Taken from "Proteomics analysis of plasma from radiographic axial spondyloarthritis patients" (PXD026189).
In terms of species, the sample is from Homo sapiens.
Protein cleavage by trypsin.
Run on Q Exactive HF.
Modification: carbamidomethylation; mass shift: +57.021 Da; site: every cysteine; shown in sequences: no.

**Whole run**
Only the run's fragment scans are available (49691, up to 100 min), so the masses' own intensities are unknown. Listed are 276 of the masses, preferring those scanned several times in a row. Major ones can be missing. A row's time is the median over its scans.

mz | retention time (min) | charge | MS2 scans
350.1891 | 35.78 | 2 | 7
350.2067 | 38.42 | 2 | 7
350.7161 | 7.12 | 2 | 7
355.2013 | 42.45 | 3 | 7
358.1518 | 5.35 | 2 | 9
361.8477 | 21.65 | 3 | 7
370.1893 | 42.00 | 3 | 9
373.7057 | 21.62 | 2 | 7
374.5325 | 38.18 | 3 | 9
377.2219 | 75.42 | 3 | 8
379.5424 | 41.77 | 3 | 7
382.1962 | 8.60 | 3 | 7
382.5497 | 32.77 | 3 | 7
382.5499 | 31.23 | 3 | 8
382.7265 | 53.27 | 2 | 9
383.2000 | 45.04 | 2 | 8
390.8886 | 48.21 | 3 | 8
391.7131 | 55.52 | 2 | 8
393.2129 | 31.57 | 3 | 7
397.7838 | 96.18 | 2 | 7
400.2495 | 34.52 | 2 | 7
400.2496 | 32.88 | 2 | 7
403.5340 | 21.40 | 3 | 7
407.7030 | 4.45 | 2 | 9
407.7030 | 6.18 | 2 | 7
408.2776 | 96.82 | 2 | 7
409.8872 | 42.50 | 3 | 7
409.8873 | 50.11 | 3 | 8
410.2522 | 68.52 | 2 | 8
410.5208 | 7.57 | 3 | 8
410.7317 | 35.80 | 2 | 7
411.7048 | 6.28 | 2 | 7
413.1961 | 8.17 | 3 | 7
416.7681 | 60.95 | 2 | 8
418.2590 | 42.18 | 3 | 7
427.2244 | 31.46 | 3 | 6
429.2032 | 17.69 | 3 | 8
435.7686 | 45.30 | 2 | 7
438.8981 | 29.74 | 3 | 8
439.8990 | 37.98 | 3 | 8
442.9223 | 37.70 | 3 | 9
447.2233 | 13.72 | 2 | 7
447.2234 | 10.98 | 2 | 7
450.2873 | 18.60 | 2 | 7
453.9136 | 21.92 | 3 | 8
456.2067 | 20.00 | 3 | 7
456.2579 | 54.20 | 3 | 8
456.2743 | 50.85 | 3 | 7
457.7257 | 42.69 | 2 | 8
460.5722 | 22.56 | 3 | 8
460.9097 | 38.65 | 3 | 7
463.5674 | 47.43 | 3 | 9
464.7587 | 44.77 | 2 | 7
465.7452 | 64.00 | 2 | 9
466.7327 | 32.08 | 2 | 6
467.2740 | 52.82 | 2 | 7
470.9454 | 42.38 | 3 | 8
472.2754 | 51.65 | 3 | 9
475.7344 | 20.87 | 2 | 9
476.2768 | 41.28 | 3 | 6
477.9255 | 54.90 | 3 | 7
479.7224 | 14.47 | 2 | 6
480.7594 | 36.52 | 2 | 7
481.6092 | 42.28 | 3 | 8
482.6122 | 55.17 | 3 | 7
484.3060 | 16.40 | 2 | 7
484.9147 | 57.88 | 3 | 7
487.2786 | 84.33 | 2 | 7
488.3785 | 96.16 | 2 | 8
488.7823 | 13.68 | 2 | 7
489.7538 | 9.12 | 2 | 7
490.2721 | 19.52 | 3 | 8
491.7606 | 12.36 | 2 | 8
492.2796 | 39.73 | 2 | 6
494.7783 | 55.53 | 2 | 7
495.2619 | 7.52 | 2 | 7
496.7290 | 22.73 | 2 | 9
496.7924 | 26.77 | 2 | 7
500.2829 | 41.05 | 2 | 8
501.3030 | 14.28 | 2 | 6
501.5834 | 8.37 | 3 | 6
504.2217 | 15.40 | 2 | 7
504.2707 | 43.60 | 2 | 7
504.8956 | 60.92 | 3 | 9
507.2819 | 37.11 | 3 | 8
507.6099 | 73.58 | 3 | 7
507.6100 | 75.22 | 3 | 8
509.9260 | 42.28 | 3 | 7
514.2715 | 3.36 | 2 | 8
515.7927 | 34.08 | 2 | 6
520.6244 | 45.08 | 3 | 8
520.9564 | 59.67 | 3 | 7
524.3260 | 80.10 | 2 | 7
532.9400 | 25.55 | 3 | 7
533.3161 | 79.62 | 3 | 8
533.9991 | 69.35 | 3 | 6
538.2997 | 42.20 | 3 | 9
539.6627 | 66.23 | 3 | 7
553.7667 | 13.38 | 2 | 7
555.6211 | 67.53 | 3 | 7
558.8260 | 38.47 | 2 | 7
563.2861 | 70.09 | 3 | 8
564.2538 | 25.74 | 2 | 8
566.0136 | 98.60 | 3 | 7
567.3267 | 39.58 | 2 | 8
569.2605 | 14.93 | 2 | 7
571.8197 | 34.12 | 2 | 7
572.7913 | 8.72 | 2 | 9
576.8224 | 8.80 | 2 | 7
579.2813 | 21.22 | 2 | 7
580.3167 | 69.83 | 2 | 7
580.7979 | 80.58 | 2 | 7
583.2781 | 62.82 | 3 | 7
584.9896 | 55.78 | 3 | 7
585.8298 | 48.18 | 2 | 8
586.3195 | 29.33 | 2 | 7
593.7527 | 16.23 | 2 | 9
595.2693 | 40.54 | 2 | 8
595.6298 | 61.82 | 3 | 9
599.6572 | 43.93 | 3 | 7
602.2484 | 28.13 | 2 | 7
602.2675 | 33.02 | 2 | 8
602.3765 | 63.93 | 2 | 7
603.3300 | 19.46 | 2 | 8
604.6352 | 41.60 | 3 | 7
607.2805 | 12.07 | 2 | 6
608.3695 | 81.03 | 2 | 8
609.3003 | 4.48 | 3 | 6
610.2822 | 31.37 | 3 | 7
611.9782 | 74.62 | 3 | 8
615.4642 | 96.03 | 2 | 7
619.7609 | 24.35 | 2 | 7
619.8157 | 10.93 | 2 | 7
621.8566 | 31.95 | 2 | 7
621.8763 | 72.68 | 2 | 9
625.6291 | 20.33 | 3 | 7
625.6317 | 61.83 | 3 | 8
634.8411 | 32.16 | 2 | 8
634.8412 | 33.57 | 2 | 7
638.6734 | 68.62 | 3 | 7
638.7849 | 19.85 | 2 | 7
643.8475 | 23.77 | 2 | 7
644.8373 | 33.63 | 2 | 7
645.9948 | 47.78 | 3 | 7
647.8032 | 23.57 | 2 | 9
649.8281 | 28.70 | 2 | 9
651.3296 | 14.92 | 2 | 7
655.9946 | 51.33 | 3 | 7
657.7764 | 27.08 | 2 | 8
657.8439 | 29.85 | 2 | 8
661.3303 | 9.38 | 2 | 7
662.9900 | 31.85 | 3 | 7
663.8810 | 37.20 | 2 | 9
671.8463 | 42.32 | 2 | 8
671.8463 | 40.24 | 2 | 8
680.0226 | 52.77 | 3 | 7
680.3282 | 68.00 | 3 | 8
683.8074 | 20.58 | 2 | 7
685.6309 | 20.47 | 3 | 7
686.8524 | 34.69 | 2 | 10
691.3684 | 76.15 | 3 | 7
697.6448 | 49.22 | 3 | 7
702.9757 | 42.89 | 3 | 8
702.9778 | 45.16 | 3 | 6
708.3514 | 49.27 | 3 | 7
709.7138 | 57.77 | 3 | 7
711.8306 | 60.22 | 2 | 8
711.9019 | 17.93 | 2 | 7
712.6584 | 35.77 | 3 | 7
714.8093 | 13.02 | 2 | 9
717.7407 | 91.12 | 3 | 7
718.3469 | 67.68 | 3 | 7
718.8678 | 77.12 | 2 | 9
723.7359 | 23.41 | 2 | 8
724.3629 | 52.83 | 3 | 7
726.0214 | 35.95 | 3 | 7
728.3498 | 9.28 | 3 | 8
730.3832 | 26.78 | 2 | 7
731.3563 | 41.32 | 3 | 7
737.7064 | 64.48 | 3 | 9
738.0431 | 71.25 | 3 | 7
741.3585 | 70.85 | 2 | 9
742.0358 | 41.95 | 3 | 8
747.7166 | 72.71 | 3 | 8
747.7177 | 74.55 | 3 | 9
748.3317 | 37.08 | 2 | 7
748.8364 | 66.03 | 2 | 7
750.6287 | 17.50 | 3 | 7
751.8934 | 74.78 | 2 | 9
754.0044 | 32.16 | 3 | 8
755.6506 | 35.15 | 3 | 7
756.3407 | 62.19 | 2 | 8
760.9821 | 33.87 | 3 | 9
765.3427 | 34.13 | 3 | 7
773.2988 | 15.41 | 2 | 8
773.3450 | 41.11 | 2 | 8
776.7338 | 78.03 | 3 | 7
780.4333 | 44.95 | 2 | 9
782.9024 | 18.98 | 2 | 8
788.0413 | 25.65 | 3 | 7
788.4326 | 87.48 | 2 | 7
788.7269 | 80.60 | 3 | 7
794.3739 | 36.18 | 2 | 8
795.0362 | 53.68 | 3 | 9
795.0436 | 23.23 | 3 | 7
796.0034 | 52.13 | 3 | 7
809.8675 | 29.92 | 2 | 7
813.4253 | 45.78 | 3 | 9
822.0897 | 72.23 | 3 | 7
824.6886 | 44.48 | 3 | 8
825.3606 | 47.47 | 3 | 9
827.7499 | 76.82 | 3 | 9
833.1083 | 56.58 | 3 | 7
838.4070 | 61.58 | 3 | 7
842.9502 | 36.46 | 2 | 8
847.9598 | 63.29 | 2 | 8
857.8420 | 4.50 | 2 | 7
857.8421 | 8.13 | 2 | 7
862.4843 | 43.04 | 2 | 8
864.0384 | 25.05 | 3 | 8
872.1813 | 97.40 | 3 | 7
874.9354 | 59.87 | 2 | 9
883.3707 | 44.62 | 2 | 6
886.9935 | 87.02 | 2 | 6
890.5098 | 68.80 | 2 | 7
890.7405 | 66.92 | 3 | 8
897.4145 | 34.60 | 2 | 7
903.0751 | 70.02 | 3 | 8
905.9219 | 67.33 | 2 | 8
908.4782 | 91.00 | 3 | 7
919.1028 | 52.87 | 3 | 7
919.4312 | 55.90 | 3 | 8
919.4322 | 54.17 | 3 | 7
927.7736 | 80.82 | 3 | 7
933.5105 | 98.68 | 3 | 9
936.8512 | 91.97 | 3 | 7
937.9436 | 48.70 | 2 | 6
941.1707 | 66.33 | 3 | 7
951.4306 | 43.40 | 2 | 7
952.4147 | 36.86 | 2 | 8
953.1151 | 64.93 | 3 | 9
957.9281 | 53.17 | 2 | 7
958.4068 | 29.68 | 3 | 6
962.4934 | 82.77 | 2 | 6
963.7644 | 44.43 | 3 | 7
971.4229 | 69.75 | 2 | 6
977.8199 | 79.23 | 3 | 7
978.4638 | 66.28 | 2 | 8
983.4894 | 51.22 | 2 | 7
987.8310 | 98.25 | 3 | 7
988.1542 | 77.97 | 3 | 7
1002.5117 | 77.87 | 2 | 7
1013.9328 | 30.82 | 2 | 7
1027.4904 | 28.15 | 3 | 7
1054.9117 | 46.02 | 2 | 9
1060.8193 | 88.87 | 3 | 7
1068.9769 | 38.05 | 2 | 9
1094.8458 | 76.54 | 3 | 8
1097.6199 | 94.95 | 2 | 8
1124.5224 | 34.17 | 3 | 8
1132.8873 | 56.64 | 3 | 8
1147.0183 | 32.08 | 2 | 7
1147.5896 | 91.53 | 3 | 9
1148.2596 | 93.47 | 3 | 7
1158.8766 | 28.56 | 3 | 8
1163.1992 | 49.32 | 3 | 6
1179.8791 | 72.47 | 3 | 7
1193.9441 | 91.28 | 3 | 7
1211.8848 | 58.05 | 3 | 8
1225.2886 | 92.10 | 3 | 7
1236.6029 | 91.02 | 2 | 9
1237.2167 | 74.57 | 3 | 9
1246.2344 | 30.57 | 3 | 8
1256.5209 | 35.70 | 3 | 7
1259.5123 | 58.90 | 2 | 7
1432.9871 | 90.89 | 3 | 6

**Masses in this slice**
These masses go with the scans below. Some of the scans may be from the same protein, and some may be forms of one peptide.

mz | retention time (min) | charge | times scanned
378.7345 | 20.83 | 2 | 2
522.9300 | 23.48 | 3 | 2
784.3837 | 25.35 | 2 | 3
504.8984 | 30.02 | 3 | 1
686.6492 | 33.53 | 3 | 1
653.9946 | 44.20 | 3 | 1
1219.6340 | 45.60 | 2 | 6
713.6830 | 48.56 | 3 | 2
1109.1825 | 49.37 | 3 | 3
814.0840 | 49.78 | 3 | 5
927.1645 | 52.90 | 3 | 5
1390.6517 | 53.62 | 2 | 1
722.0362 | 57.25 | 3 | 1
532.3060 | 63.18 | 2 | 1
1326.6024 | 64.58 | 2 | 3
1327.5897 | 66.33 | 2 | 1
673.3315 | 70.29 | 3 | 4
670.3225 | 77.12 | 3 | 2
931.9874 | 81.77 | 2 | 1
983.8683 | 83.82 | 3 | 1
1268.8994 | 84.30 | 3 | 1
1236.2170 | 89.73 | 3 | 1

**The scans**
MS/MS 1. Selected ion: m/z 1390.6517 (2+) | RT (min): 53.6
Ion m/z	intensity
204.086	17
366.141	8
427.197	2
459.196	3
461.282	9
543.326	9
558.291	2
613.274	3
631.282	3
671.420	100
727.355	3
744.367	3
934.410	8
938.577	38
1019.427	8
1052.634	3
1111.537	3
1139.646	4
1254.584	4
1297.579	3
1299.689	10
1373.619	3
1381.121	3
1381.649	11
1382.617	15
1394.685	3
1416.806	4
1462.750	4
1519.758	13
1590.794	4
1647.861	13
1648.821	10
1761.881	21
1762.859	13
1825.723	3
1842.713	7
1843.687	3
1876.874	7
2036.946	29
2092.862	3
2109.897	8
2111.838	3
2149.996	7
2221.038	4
First choice: WSGQTAICDNGAGYCSNPGIPIGTRK, 0.99
Fragment matches:
| m/z | ion |
|---|---|
| 459.196 | b4+ |
| 461.282 | y4+ |
| 613.274 | b6-H2O+ |
| 631.282 | b6+ |
| 671.420 | y6+ |
| 727.355 | b7-NH3+ |
| 744.367 | b7+ |
| 938.577 | y9+ |
| 1019.427 | b9+ |
| 1052.634 | y10+ |
| 1139.646 | y11+ |
| 1299.689 | y12+ |
| 1381.649 | precursor-H2O++ |
| 1462.750 | y13+ |
| 1519.758 | y14+ |
| 1590.794 | y15+ |
| 1761.881 | y17+ |
| 1825.723 | b17-NH3+ |
| 1842.713 | b17+ |
| 1876.874 | y18+ |
| 2036.946 | y19+ |
| 2092.862 | b20-NH3+ |
| 2109.897 | b20+ |
| 2149.996 | y20+ |
| 2221.038 | y21+ |

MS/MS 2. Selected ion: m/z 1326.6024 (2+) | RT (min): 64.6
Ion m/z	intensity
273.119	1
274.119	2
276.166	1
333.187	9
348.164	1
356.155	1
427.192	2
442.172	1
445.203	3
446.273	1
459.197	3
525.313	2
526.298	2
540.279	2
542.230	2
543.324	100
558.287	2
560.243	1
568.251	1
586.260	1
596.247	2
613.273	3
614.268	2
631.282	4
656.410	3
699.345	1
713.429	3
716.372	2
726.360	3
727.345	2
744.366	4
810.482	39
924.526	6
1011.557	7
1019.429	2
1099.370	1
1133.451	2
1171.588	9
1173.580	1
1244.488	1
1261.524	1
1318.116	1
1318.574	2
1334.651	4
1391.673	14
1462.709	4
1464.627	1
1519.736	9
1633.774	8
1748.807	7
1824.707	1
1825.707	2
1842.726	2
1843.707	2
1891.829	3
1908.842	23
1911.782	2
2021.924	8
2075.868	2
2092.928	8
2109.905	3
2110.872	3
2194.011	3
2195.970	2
Against scan 1, the neutral mass is about 128.10 Da lighter. Recurring here: that scan's b4+, b6+, b7+, b9+ and b17+. Moved by the same mass: scan 1's y4+ to 333.187 (y3+ here), y6+ to 543.324 (y5+ here), y9+ to 810.482 (y8+ here), y10+ to 924.526 (y9+ here), y11+ to 1011.557 (y10+ here).
First choice: WSGQTAICDNGAGYCSNPGIPIGTR, 0.99
Fragment matches:
| m/z | ion |
|---|---|
| 273.119 | int SGQ |
| 274.119 | b2+ |
| 276.166 | y2+ |
| 333.187 | y3+ |
| 356.155 | int SNPG |
| 442.172 | b4-NH3+ |
| 446.273 | y4+ |
| 459.197 | b4+ |
| 525.313 | y5-H2O+ |
| 526.298 | y5-NH3+ |
| 542.230 | b5-H2O+ |
| 543.324 | y5+ |
| 560.243 | b5+ |
| 613.273 | b6-H2O+ |
| 631.282 | b6+ |
| 656.410 | y6+ |
| 713.429 | y7+ |
| 716.372 | a7+ |
| 726.360 | b7-H2O+ |
| 727.345 | b7-NH3+ |
| 744.366 | b7+ |
| 810.482 | y8+ |
| 924.526 | y9+ |
| 1011.557 | y10+ |
| 1019.429 | b9+ |
| 1171.588 | y11+ |
| 1244.488 | b12-NH3+ |
| 1261.524 | b12+ |
| 1334.651 | y12+ |
| 1391.673 | y13+ |
| 1462.709 | y14+ |
| 1519.736 | y15+ |
| 1633.774 | y16+ |
| 1748.807 | y17+ |
| 1824.707 | b17-H2O+ |
| 1825.707 | b17-NH3+ |
| 1842.726 | b17+ |
| 1908.842 | y18+ |
| 2021.924 | y19+ |
| 2092.928 | y20+ |
| 2194.011 | y21+ |

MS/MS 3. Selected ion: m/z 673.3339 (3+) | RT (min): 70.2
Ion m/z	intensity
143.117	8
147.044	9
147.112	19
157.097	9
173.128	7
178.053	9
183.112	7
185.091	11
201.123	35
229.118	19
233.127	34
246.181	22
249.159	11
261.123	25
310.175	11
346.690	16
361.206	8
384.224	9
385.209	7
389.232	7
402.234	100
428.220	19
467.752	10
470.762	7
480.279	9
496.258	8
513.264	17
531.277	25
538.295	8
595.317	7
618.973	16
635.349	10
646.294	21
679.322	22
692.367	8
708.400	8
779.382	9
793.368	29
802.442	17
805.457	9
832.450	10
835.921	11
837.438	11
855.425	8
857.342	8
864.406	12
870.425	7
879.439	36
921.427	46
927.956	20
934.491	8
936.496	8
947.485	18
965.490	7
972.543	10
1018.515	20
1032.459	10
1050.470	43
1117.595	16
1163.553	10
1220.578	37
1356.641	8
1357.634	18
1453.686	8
First choice: YPSLSIHGIEGAFDEPGTK, 0.99
Fragment matches:
| m/z | ion |
|---|---|
| 147.112 | y1+ |
| 157.097 | int PS-CO |
| 173.128 | int SL-CO |
| 183.112 | int SL-H2O |
| 185.091 | int PS |
| 201.123 | int SL |
| 233.127 | a2+ |
| 261.123 | b2+ |
| 384.224 | y4-H2O+ |
| 385.209 | y4-NH3+ |
| 402.234 | y4+ |
| 428.220 | b8++ |
| 513.264 | y5-H2O+ |
| 531.277 | y5+ |
| 618.973 | y18+++ |
| 635.349 | int PSLSIH |
| 679.322 | y13++ |
| 779.382 | y15++ |
| 793.368 | y7+ |
| 835.921 | y16++ |
| 855.425 | b8+ |
| 864.406 | y8+ |
| 870.425 | y17-H2O++ |
| 879.439 | y17++ |
| 921.427 | y9+ |
| 927.956 | y18++ |
| 1032.459 | y10-H2O+ |
| 1050.470 | y10+ |
| 1163.553 | y11+ |
| 1220.578 | y12+ |
| 1357.634 | y13+ |
| 1453.686 | y14-NH3+ |

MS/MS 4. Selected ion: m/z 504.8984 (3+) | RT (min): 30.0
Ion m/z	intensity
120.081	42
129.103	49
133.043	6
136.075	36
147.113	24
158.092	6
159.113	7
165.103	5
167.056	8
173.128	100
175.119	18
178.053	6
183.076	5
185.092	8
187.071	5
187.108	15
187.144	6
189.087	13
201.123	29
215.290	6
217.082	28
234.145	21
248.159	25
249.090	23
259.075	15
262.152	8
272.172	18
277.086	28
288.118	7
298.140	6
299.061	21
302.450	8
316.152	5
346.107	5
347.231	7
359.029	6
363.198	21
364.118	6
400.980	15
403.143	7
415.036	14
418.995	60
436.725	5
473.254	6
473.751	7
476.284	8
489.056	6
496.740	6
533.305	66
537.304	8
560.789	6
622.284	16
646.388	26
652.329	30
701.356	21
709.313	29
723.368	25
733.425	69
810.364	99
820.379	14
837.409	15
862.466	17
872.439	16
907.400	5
First choice: VSEADSSNADW(+3.99)VTK, 0.40
Fragment matches:
| m/z | ion |
|---|---|
| 129.103 | y1-H2O+ |
| 147.113 | y1+ |
| 159.113 | a2+ |
| 187.108 | b2+ |
| 248.159 | y2+ |
| 298.140 | b3-H2O+ |
| 316.152 | b3+ |
| 347.231 | y3+ |
| 537.304 | y4+ |
| 652.329 | y5+ |
| 723.368 | y6+ |
| 820.379 | y7-NH3+ |
| 837.409 | y7+ |

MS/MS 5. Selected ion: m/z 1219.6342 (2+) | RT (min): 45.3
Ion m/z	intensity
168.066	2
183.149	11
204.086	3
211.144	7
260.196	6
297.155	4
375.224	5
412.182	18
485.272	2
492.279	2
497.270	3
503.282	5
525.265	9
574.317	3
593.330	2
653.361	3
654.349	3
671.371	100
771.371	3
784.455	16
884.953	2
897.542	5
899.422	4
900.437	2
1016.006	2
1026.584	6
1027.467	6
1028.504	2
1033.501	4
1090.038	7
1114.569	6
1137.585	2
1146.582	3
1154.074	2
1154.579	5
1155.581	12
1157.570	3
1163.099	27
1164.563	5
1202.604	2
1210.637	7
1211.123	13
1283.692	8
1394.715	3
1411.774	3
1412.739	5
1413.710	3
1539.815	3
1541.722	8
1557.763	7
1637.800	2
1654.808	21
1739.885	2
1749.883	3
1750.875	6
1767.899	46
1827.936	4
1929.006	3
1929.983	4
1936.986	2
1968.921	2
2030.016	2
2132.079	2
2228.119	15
First choice: LPPTTTCQQQKEELLPAQDIK, 0.99
Fragment matches:
| m/z | ion |
|---|---|
| 183.149 | a2+ |
| 211.144 | b2+ |
| 260.196 | y2+ |
| 297.155 | int PAQ |
| 375.224 | y3+ |
| 412.182 | int PAQD |
| 485.272 | y4-H2O+ |
| 492.279 | b5-H2O+ |
| 503.282 | y4+ |
| 525.265 | int PAQDI |
| 574.317 | y5+ |
| 593.330 | b6-H2O+ |
| 653.361 | y6-H2O+ |
| 654.349 | y6-NH3+ |
| 671.371 | y6+ |
| 771.371 | b7+ |
| 784.455 | y7+ |
| 897.542 | y8+ |
| 899.422 | b8+ |
| 1026.584 | y9+ |
| 1090.038 | b19++ |
| 1114.569 | y19++ |
| 1137.585 | b20-H2O++ |
| 1146.582 | b20++ |
| 1154.074 | y20-H2O++ |
| 1154.579 | y20-NH3++ |
| 1163.099 | y20++ |
| 1210.637 | precursor-H2O++ |
| 1211.123 | precursor-NH3++ |
| 1411.774 | y12+ |
| 1541.722 | b13+ |
| 1637.800 | b14-NH3+ |
| 1654.808 | b14+ |
| 1749.883 | b15-H2O+ |
| 1750.875 | b15-NH3+ |
| 1767.899 | b15+ |
| 1827.936 | y15+ |
| 2030.016 | y17+ |
| 2228.119 | y19+ |

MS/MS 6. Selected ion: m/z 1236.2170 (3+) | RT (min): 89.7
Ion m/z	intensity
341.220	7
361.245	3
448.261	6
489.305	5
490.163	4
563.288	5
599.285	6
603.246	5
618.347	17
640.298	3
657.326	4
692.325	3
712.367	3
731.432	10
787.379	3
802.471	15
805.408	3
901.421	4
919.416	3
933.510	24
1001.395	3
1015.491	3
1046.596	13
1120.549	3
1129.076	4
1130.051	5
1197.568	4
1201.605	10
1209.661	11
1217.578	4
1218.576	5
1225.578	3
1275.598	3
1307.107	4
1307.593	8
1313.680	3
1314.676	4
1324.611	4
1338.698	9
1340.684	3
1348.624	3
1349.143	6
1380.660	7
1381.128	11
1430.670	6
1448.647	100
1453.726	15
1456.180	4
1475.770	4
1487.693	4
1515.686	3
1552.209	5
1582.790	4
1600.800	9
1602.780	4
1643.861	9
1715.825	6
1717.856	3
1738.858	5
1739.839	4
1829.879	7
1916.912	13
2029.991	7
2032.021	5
First choice: DMENLEDVFYQMIDESQSLSLCGM(+15.99)VWEHRK via the M+1 peak, 0.30; or DMENLEDVFYQM(+15.99)IDESQSLSLCGMVWEHRK via the M+1 peak, 0.20; or DMENLEDVFYQMIDESQSLSLCGMVW(+15.99)EHRK via the M+1 peak, 0.10
The fragments leave the site open.
Fragment matches for the leading candidate:
| m/z | ion |
|---|---|
| 490.163 | b4+ |
| 603.246 | b5+ |
| 657.326 | y10-H2O++ |
| 1225.578 | y20++ |
| 1307.107 | y21++ |
| 1380.660 | y22++ |
| 1487.693 | y24++ |
| 1552.209 | y25++ |
| 1600.800 | y13-H2O+ |

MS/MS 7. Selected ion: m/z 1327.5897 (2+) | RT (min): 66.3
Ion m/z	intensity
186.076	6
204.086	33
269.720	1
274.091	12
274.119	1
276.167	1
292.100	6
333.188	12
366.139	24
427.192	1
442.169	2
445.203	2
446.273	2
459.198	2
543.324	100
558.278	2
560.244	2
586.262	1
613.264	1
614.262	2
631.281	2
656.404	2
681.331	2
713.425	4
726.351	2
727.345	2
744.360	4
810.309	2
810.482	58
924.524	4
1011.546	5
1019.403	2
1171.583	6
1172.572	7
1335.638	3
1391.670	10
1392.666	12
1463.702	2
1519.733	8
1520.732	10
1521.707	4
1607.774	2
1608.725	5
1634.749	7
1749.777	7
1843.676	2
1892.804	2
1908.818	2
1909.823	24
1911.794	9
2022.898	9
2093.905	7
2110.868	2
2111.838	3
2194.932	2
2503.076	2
First choice: WSGQTAICDNGAGYCSN(+0.98)PGIPIGTR via the M+1 peak, 0.90
Fragment matches:
| m/z | ion |
|---|---|
| 274.119 | b2+ |
| 276.167 | y2+ |
| 333.188 | y3+ |
| 442.169 | b4-NH3+ |
| 446.273 | y4+ |
| 459.198 | b4+ |
| 543.324 | y5+ |
| 560.244 | b5+ |
| 613.264 | b6-H2O+ |
| 614.262 | b6-NH3+ |
| 631.281 | b6+ |
| 656.404 | y6+ |
| 713.425 | y7+ |
| 726.351 | b7-H2O+ |
| 727.345 | b7-NH3+ |
| 744.360 | b7+ |
| 810.482 | y8+ |
| 1172.572 | y11+ |
| 1335.638 | y12+ |
| 1392.666 | y13+ |
| 1463.702 | y14+ |
| 1520.732 | y15+ |
| 1634.749 | y16+ |
| 1749.777 | y17+ |
| 1843.676 | b17+ |
| 1892.804 | y18-NH3+ |
| 1909.823 | y18+ |
| 2022.898 | y19+ |
| 2093.905 | y20+ |
| 2110.868 | b20+ |

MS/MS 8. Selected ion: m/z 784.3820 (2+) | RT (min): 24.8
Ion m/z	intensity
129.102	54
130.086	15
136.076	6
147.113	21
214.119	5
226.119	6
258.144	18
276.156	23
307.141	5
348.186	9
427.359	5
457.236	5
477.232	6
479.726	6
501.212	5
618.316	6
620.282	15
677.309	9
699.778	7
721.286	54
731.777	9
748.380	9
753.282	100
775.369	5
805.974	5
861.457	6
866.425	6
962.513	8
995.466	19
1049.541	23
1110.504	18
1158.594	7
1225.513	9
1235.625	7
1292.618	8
First choice: STGSWSTLKTQDQ(+0.98)K, 0.99
Fragment matches:
| m/z | ion |
|---|---|
| 129.102 | y1-H2O+ |
| 130.086 | y1-NH3+ |
| 147.113 | y1+ |
| 258.144 | y2-H2O+ |
| 276.156 | y2+ |
| 501.212 | b5-H2O+ |
| 618.316 | y10++ |
| 620.282 | y5+ |
| 748.380 | y6+ |
| 775.369 | precursor-H2O++ |
| 861.457 | y7+ |
| 962.513 | y8+ |
| 1049.541 | b10+ |
| 1235.625 | y10+ |
| 1292.618 | b12+ |

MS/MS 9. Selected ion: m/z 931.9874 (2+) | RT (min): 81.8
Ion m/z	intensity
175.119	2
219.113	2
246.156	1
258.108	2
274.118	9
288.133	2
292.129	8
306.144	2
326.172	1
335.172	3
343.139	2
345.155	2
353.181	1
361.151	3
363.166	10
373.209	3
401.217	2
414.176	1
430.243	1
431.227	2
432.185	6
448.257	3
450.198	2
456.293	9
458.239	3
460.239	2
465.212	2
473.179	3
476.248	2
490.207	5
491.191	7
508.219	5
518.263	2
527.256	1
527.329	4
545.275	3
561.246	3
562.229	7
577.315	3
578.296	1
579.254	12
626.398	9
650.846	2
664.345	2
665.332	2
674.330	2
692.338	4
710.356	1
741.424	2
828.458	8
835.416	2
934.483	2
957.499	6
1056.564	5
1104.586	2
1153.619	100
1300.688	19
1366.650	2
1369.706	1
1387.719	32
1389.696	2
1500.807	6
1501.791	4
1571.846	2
First choice: GSFALSFPVESDVAPIAR, 0.99
Fragment matches:
| m/z | ion |
|---|---|
| 175.119 | y1+ |
| 219.113 | int FA |
| 246.156 | y2+ |
| 274.118 | b3-H2O+ |
| 288.133 | int SFA-H2O |
| 292.129 | b3+ |
| 306.144 | int SFA |
| 326.172 | int PVE |
| 335.172 | a4+ |
| 345.155 | b4-H2O+ |
| 363.166 | b4+ |
| 431.227 | int SFPV |
| 448.257 | a5+ |
| 456.293 | y4+ |
| 458.239 | b5-H2O+ |
| 476.248 | b5+ |
| 527.329 | y5+ |
| 545.275 | b6-H2O+ |
| 577.315 | y11++ |
| 626.398 | y6+ |
| 650.846 | y12++ |
| 692.338 | b7-H2O+ |
| 710.356 | b7+ |
| 741.424 | y7+ |
| 828.458 | y8+ |
| 957.499 | y9+ |
| 1056.564 | y10+ |
| 1153.619 | y11+ |
| 1300.688 | y12+ |
| 1369.706 | y13-H2O+ |
| 1387.719 | y13+ |
| 1500.807 | y14+ |
| 1571.846 | y15+ |

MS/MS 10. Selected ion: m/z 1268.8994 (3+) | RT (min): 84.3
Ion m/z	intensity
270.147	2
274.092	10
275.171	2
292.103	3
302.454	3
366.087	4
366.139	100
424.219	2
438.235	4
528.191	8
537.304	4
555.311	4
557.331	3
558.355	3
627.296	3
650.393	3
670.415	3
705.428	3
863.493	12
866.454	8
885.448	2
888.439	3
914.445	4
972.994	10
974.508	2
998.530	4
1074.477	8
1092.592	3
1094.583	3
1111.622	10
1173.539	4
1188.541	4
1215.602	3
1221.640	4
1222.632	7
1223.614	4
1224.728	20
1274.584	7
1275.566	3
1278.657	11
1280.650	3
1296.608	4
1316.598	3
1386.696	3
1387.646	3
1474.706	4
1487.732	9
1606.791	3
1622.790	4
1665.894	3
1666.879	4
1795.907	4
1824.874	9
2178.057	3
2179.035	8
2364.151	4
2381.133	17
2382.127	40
First choice: VKDMENLEDVFYQM(+15.99)IDESQSLSLCGMVWEHR, 0.60
Fragment matches:
| m/z | ion |
|---|---|
| 627.296 | y4+ |
| 914.445 | y7+ |
| 1074.477 | b9+ |
| 1173.539 | b10+ |
| 1274.584 | y10+ |
| 1316.598 | y21++ |
| 1387.646 | y11+ |
| 1474.706 | y12+ |

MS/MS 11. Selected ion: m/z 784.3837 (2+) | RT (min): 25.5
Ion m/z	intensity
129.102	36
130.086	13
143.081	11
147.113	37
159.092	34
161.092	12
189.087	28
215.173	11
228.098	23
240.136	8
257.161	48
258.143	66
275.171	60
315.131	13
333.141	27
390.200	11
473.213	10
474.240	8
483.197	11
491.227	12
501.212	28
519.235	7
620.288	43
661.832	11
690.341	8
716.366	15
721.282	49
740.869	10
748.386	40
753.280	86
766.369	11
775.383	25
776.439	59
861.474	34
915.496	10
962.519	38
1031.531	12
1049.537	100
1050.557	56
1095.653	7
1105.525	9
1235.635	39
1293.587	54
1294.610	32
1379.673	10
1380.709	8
The same precursor as scan 8. A modification may sit on another residue here, which would move the fragments between the two sites. Recurring here: that scan's b10+, y1+, y5+, y6+, y7+, y8+ and y10+.
First choice: STGSWSTLKTQ(+0.98)DQK, 0.98
Fragment matches:
| m/z | ion |
|---|---|
| 129.102 | y1-H2O+ |
| 130.086 | y1-NH3+ |
| 147.113 | y1+ |
| 159.092 | Imm-W |
| 161.092 | a2+ |
| 189.087 | b2+ |
| 228.098 | b3-H2O+ |
| 257.161 | y2-H2O+ |
| 258.143 | y2-NH3+ |
| 275.171 | y2+ |
| 315.131 | b4-H2O+ |
| 333.141 | b4+ |
| 390.200 | y3+ |
| 501.212 | b5-H2O+ |
| 519.235 | y4+ |
| 620.288 | y5+ |
| 661.832 | y11++ |
| 690.341 | y12++ |
| 740.869 | y13++ |
| 748.386 | y6+ |
| 775.383 | precursor-H2O++ |
| 861.474 | y7+ |
| 962.519 | y8+ |
| 1031.531 | b10-H2O+ |
| 1049.537 | b10+ |
| 1235.635 | y10+ |
| 1293.587 | b12+ |
| 1379.673 | y12+ |

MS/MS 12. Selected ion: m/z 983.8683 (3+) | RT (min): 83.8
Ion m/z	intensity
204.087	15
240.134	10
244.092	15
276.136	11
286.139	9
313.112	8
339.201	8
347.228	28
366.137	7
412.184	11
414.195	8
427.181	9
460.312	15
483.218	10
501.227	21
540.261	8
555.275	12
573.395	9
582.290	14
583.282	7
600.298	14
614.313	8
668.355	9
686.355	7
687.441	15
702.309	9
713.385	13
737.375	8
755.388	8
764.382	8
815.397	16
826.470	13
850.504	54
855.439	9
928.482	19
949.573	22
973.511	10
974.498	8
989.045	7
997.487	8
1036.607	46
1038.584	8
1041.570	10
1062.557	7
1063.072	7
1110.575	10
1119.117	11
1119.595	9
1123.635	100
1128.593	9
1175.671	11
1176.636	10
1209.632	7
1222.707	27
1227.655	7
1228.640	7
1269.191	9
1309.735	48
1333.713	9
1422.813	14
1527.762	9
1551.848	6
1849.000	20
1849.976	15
First choice: AVDQSVLLM(+15.99)KPEAELSVSSVYNLLTVK, 0.99
Fragment matches:
| m/z | ion |
|---|---|
| 244.092 | int DQ |
| 276.136 | int M(+15.99)K |
| 286.139 | b3+ |
| 347.228 | y3+ |
| 414.195 | b4+ |
| 427.181 | int PEAE |
| 460.312 | y4+ |
| 483.218 | b5-H2O+ |
| 501.227 | b5+ |
| 573.395 | y5+ |
| 582.290 | b6-H2O+ |
| 583.282 | b6-NH3+ |
| 600.298 | b6+ |
| 687.441 | y6+ |
| 713.385 | b7+ |
| 755.388 | b14-H2O++ |
| 764.382 | b14++ |
| 826.470 | b8+ |
| 850.504 | y7+ |
| 855.439 | b16-H2O++ |
| 949.573 | y8+ |
| 973.511 | b9+ |
| 989.045 | y18++ |
| 1036.607 | y9+ |
| 1062.557 | y19++ |
| 1110.575 | y20-NH3++ |
| 1119.117 | y20++ |
| 1123.635 | y10+ |
| 1175.671 | y21++ |
| 1222.707 | y11+ |
| 1309.735 | y12+ |
| 1422.813 | y13+ |
| 1527.762 | b14+ |
| 1551.848 | y14+ |
| 1849.000 | y17+ |
| 1849.976 | b18-CH4SO+ |

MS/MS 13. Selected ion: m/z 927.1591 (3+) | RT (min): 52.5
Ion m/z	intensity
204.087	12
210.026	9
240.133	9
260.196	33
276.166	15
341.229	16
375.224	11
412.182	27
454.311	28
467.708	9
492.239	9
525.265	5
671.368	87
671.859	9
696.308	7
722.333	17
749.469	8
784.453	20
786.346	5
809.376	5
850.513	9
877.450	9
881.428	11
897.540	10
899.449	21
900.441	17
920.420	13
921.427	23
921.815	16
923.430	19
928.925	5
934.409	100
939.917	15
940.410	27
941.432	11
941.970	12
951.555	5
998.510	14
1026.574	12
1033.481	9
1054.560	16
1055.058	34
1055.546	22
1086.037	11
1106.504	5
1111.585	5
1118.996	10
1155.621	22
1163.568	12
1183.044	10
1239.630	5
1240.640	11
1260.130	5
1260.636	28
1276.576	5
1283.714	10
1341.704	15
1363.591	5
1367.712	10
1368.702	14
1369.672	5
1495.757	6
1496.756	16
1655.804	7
First choice: ALRLPPTTTCQ(+0.98)QQKEELLPAQDIK, 0.40; or ALRLPPTTTCQQQ(+0.98)KEELLPAQDIK, 0.40; or ALRLPPTTTCQQ(+0.98)QKEELLPAQDIK, 0.20
The fragments leave the site open.
Fragment matches for the leading candidate:
| m/z | ion |
|---|---|
| 260.196 | y2+ |
| 341.229 | b3+ |
| 375.224 | y3+ |
| 412.182 | int PAQD |
| 454.311 | b4+ |
| 525.265 | int PAQDI |
| 671.368 | y6+ |
| 749.469 | b7+ |
| 784.453 | y7+ |
| 850.513 | b8+ |
| 877.450 | b15++ |
| 897.540 | y8+ |
| 941.970 | b16++ |
| 951.555 | b9+ |
| 998.510 | b17++ |
| 1026.574 | y9+ |
| 1055.058 | b18++ |
| 1111.585 | b10+ |
| 1155.621 | y10+ |
| 1163.568 | y20++ |
| 1240.640 | b11+ |
| 1260.636 | b22++ |
| 1283.714 | y11+ |
| 1368.702 | b12+ |
| 1496.756 | b13+ |

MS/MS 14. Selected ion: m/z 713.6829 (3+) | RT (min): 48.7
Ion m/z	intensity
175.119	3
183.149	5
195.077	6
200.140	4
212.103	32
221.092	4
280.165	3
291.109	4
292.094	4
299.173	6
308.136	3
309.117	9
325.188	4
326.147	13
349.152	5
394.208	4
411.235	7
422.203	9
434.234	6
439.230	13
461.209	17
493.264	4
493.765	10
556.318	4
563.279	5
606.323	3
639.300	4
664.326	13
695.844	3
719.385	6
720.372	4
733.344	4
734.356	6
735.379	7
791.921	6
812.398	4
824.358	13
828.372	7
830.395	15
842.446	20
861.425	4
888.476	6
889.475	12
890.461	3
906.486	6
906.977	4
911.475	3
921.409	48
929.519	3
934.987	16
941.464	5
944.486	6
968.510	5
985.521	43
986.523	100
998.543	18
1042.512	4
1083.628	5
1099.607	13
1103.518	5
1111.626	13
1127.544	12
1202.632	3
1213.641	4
First choice: YGQTIRP(+15.99)ICLPCTEGTTR, 0.55
Fragment matches:
| m/z | ion |
|---|---|
| 175.119 | y1+ |
| 221.092 | b2+ |
| 349.152 | b3+ |
| 434.234 | y4+ |
| 461.209 | y8++ |
| 563.279 | b5+ |
| 664.326 | y6+ |
| 719.385 | b6+ |
| 824.358 | y7+ |
| 921.409 | y8+ |

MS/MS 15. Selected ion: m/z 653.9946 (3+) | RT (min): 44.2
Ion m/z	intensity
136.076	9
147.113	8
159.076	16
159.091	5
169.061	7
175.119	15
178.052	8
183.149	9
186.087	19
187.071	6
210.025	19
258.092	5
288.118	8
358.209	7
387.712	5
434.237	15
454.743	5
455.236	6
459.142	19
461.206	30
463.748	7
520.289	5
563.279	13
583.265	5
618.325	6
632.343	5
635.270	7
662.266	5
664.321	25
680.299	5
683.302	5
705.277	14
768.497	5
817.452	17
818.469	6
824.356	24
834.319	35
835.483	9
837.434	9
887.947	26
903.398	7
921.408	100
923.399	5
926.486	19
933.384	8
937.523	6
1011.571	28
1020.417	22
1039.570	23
First choice: GQTIRPICLPCTEGTTR, 0.99
Fragment matches:
| m/z | ion |
|---|---|
| 159.076 | int GT |
| 169.061 | b2-NH3+ |
| 175.119 | y1+ |
| 186.087 | b2+ |
| 187.071 | int EG |
| 258.092 | int PC |
| 288.118 | int TEG |
| 434.237 | y4+ |
| 454.743 | b8-H2O++ |
| 455.236 | b8-NH3++ |
| 461.206 | y8++ |
| 463.748 | b8++ |
| 520.289 | b9++ |
| 563.279 | y5+ |
| 664.321 | y6+ |
| 824.356 | y7+ |
| 837.434 | y14++ |
| 887.947 | y15++ |
| 903.398 | y8-H2O+ |
| 921.408 | y8+ |
| 926.486 | b8+ |
| 1011.571 | a9+ |
| 1039.570 | b9+ |

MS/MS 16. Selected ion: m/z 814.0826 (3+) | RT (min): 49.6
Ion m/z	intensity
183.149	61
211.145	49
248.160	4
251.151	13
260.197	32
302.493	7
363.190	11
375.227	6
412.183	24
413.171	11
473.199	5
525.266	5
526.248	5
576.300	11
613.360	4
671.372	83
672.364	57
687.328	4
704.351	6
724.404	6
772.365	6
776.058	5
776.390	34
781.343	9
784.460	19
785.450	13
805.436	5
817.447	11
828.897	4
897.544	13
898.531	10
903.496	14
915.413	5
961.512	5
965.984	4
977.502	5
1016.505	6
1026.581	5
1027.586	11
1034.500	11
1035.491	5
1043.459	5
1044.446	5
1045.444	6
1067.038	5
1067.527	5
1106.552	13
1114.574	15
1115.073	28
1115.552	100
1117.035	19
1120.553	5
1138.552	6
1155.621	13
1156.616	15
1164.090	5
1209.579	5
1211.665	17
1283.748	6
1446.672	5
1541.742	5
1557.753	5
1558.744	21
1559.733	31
First choice: LPPTTTCQQ(+0.98)Q(+0.98)KEELLPAQDIK, 0.35; or LPPTTTCQ(+0.98)QQ(+0.98)KEELLPAQDIK, 0.30; or LPPTTTCQ(+0.98)Q(+0.98)QKEELLPAQDIK, 0.30
The fragments leave the site open.
Fragment matches for the leading candidate:
| m/z | ion |
|---|---|
| 183.149 | a2+ |
| 211.145 | b2+ |
| 260.197 | y2+ |
| 375.227 | y3+ |
| 412.183 | int PAQD |
| 525.266 | int PAQDI |
| 671.372 | y6+ |
| 772.365 | b13++ |
| 776.390 | y20+++ |
| 784.460 | y7+ |
| 828.897 | b14++ |
| 897.544 | y8+ |
| 965.984 | y16++ |
| 1016.505 | y17++ |
| 1026.581 | y9+ |
| 1067.038 | y18++ |
| 1106.552 | y19-H2O++ |
| 1115.552 | y19++ |
| 1138.552 | b20-H2O++ |
| 1155.621 | y10+ |
| 1156.616 | y10+ 13C |
| 1164.090 | y20++ |

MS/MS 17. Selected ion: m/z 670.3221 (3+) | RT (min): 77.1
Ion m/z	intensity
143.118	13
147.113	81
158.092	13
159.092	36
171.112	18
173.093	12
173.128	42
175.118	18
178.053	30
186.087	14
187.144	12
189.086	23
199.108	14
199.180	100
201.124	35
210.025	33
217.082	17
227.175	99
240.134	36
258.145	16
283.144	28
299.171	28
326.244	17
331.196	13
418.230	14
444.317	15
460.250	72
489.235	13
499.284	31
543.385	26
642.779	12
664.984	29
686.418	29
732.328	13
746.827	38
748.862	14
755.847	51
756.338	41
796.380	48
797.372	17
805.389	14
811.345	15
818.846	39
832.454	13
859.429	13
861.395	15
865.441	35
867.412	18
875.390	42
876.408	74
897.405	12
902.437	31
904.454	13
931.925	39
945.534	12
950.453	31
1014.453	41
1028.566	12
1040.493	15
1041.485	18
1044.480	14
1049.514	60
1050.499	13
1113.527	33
First choice: KEAGIPEFYDYDVALIK and a calcium ion in place of two protons (+37.947 Da), position not fixed by the fragments, 0.90
Fragment matches:
| m/z | ion |
|---|---|
| 147.113 | y1+ |
| 187.144 | y3++ |
| 240.134 | b2-H2O+ |
| 258.145 | b2+ |
| 444.317 | y4+ |
| 499.284 | b5+ |
| 543.385 | y5+ |
| 746.827 | y12-H2O++ |
| 755.847 | y12++ |
| 818.846 | b14++ |
| 859.429 | y7+ |
| 867.412 | y15-H2O++ |
| 875.390 | b15++ |
| 876.408 | y15++ |
| 931.925 | b16++ |

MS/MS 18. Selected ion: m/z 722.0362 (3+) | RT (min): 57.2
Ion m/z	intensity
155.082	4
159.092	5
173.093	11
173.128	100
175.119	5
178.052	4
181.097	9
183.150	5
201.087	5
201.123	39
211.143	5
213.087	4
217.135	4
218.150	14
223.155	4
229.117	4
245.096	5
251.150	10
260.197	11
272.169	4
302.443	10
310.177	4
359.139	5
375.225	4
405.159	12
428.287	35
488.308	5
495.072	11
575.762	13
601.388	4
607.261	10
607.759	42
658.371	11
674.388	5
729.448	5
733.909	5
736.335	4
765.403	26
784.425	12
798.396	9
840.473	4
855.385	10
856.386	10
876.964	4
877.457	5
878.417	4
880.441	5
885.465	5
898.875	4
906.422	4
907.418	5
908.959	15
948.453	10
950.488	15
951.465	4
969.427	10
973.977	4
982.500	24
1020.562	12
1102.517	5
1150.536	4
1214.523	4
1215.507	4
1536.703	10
First choice: TVFGTEPDM(+15.99)IRDGSTIPIAK, 0.90
Fragment matches:
| m/z | ion |
|---|---|
| 173.128 | a2+ |
| 183.150 | int IP-CO |
| 201.123 | b2+ |
| 211.143 | int IP |
| 213.087 | int PD |
| 218.150 | y2+ |
| 428.287 | y4+ |
| 729.448 | y7+ |
| 765.403 | y14++ |
| 876.964 | y17-CH4SO++ |
| 880.441 | y16++ |
| 908.959 | y17++ |
| 950.488 | y18-CH4SO++ |
| 973.977 | b18++ |
| 982.500 | y18++ |

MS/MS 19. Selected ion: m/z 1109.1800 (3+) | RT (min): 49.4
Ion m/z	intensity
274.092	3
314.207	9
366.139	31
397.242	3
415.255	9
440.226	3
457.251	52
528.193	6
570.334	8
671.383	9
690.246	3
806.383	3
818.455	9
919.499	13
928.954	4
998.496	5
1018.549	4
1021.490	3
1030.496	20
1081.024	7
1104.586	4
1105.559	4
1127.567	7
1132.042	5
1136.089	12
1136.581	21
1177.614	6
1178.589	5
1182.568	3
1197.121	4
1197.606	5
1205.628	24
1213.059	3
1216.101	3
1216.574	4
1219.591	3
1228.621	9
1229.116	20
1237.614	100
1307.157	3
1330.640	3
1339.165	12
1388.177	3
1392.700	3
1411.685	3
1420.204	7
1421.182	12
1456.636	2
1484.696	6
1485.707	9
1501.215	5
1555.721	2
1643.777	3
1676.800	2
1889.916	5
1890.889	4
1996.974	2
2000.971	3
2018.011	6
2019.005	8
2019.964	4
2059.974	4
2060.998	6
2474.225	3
First choice: no reliable match

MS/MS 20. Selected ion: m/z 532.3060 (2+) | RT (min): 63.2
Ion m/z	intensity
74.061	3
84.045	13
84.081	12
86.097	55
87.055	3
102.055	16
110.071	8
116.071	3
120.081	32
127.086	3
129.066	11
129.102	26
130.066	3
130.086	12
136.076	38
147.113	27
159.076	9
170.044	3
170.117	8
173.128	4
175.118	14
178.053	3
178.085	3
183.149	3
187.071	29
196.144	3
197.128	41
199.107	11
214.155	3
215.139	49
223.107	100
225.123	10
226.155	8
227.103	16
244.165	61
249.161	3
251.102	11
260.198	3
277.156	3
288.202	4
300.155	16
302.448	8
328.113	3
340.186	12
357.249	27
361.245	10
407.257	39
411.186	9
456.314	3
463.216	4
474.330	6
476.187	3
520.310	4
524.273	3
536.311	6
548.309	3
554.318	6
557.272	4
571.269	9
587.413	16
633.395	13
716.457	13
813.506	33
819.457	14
First choice: SYPEILTLK, 0.99
Fragment matches:
| m/z | ion |
|---|---|
| 74.061 | Imm-T |
| 84.045 | Imm-E-H2O |
| 84.081 | Imm-K-NH3 |
| 86.097 | Imm-L/I |
| 102.055 | Imm-E |
| 129.102 | y1-H2O+ |
| 130.086 | y1-NH3+ |
| 136.076 | Imm-Y |
| 147.113 | y1+ |
| 223.107 | a2+ |
| 251.102 | b2+ |
| 260.198 | y2+ |
| 340.186 | int PEI |
| 361.245 | y3+ |
| 407.257 | y7++ |
| 456.314 | y4-H2O+ |
| 474.330 | y4+ |
| 554.318 | int PEILT |
| 587.413 | y5+ |
| 716.457 | y6+ |
| 813.506 | y7+ |

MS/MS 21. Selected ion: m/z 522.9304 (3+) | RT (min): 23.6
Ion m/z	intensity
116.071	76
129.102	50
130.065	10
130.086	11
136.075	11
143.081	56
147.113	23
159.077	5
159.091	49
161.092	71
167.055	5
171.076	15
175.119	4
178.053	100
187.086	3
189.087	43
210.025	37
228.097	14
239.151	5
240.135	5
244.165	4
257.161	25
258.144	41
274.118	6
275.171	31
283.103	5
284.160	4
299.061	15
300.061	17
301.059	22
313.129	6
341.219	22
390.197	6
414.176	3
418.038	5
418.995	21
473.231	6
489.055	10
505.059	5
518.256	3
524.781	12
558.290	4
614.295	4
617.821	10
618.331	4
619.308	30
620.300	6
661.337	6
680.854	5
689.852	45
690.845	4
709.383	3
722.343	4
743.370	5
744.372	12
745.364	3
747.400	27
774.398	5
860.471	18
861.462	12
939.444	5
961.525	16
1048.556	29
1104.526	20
Compared with scan 8, the neutral mass is about 0.98 Da lighter. Recurring here: that scan's y1+. Moved by the same mass: scan 8's y2+ to 275.171, y5+ to 619.308, y6+ to 747.400, y7+ to 860.471, y8+ to 961.525.
First choice: STGSWSTLKTQDQK, 0.99
Fragment matches:
| m/z | ion |
|---|---|
| 129.102 | y1-H2O+ |
| 130.086 | y1-NH3+ |
| 147.113 | y1+ |
| 159.077 | int TG |
| 159.091 | Imm-W |
| 161.092 | a2+ |
| 171.076 | b2-H2O+ |
| 187.086 | y3-NH3++ |
| 189.087 | b2+ |
| 228.097 | b3-H2O+ |
| 257.161 | y2-H2O+ |
| 258.144 | y2-NH3+ |
| 274.118 | int SW |
| 275.171 | y2+ |
| 390.197 | y3+ |
| 473.231 | int KTQD |
| 518.256 | y4+ |
| 524.781 | y9++ |
| 617.821 | y10++ |
| 619.308 | y5+ |
| 661.337 | y11++ |
| 680.854 | y12-H2O++ |
| 689.852 | y12++ |
| 747.400 | y6+ |
| 860.471 | y7+ |
| 961.525 | y8+ |
| 1048.556 | y9+ |

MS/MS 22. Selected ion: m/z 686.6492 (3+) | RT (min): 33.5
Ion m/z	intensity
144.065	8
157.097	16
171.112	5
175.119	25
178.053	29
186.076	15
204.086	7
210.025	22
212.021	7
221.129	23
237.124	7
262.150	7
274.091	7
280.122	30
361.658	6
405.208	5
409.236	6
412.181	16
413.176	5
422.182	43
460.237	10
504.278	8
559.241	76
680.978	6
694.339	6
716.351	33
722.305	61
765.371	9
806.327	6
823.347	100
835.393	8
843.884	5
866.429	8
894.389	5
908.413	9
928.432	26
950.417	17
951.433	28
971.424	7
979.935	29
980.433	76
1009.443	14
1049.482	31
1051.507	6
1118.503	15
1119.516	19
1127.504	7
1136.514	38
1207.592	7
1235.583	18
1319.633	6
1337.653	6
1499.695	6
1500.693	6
First choice: VGSQ(+0.98)YRLEDSVTYHCSR, 0.85
Fragment matches:
| m/z | ion |
|---|---|
| 157.097 | b2+ |
| 175.119 | y1+ |
| 262.150 | y2+ |
| 280.122 | y4++ |
| 361.658 | y5++ |
| 412.181 | y6++ |
| 422.182 | y3+ |
| 559.241 | y4+ |
| 680.978 | precursor-NH3+++ |
| 722.305 | y5+ |
| 806.327 | y6-NH3+ |
| 823.347 | y6+ |
| 951.433 | y15++ |
| 971.424 | y16-NH3++ |
| 979.935 | y16++ |
| 1009.443 | y8+ |
| 1049.482 | b9+ |
| 1118.503 | b10-H2O+ |
| 1119.516 | b10-H2O+ 13C |
| 1136.514 | b10+ |
| 1207.592 | a11+ |
| 1235.583 | b11+ |
| 1319.633 | b12-NH3+ |
| 1499.695 | b13+ |
| 1500.693 | b13+ 13C |

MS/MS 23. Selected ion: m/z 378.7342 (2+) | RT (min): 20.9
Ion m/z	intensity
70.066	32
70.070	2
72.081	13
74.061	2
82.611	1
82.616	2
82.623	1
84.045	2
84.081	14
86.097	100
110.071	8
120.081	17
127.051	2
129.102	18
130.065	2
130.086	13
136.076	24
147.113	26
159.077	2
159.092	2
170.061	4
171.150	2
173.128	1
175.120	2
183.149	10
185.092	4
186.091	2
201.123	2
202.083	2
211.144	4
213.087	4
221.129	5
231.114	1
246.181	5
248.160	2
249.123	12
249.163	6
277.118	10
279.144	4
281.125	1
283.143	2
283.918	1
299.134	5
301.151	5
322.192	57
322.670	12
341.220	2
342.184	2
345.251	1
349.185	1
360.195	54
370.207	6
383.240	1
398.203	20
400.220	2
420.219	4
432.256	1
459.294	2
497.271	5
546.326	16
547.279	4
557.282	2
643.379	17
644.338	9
First choice: LPSNVVK, 0.99
Fragment matches:
| m/z | ion |
|---|---|
| 70.066 | Imm-P |
| 72.081 | Imm-V |
| 84.081 | Imm-K-NH3 |
| 86.097 | Imm-L/I |
| 129.102 | y1-H2O+ |
| 130.086 | y1-NH3+ |
| 147.113 | y1+ |
| 183.149 | a2+ |
| 185.092 | int PS |
| 202.083 | int SN |
| 211.144 | b2+ |
| 246.181 | y2+ |
| 281.125 | int PSN-H2O |
| 283.143 | int SNV-H2O |
| 299.134 | int PSN |
| 301.151 | int SNV |
| 322.192 | y6++ |
| 345.251 | y3+ |
| 398.203 | int PSNV |
| 400.220 | int SNVV |
| 459.294 | y4+ |
| 497.271 | int PSNVV |
| 546.326 | y5+ |
| 643.379 | y6+ |

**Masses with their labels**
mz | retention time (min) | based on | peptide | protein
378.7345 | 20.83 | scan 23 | LPSNVVK | PZP
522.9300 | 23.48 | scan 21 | STGSWSTLKTQDQK | CFB
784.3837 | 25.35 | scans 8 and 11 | STGSWSTLKTQDQ(+0.98)K | CFB
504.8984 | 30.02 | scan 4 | VSEADSSNADW(+3.99)VTK (only a guess) | CFB, if the peptide is right
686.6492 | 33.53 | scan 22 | VGSQ(+0.98)YRLEDSVTYHCSR | CFB
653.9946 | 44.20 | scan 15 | GQTIRPICLPCTEGTTR | CFB
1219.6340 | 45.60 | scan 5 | LPPTTTCQQQKEELLPAQDIK | CFB
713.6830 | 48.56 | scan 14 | YGQTIRP(+15.99)ICLPCTEGTTR (uncertain) | CFB, if the peptide is right
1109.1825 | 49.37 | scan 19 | not assigned | -
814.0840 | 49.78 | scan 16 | LPPTTTCQQ(+0.98)Q(+0.98)KEELLPAQDIK (site uncertain) | CFB
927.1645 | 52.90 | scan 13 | ALRLPPTTTCQ(+0.98)QQKEELLPAQDIK (site uncertain) | CFB
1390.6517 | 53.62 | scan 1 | WSGQTAICDNGAGYCSNPGIPIGTRK | CFB
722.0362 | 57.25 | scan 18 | TVFGTEPDM(+15.99)IRDGSTIPIAK | CNDP1
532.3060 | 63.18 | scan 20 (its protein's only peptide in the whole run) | SYPEILTLK | ENPP2 (rests on one peptide)
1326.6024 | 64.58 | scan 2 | WSGQTAICDNGAGYCSNPGIPIGTR | CFB
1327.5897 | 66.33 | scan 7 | WSGQTAICDNGAGYCSN(+0.98)PGIPIGTR via the M+1 peak | CFB
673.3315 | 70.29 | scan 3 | YPSLSIHGIEGAFDEPGTK | CNDP1
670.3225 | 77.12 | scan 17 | KEAGIPEFYDYDVALIK plus a calcium ion in place of two protons (+37.947 Da), site not determined | CFB
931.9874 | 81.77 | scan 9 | GSFALSFPVESDVAPIAR | PZP
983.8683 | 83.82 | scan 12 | AVDQSVLLM(+15.99)KPEAELSVSSVYNLLTVK | PZP
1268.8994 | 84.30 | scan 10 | VKDMENLEDVFYQM(+15.99)IDESQSLSLCGMVWEHR (uncertain) | CFB, if the peptide is right
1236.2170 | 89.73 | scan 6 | DMENLEDVFYQMIDESQSLSLCGM(+15.99)VWEHRK via the M+1 peak (only a guess) | CFB, if the peptide is right

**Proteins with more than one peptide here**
- Scans 1, 2, 5, 7, 8, 11, 13, 15, 16, 17, 21 and 22: 8 peptides of Complement factor B (CFB, P00751). These scans cover residues 78-91, 151-193, 565-581 and 589-629 of its 764 residues. Scans 4, 6, 10 and 14 may belong here too.
- Scans 3 and 18: 2 peptides of Beta-Ala-His dipeptidase (CNDP1, Q96KN2). These scans cover residues 344-362 and 436-455 of its 507 residues.
- Scans 9, 12 and 23: 3 peptides of Pregnancy zone protein (PZP, P20742). These scans cover residues 518-535, 595-621 and 941-947 of its 1482 residues.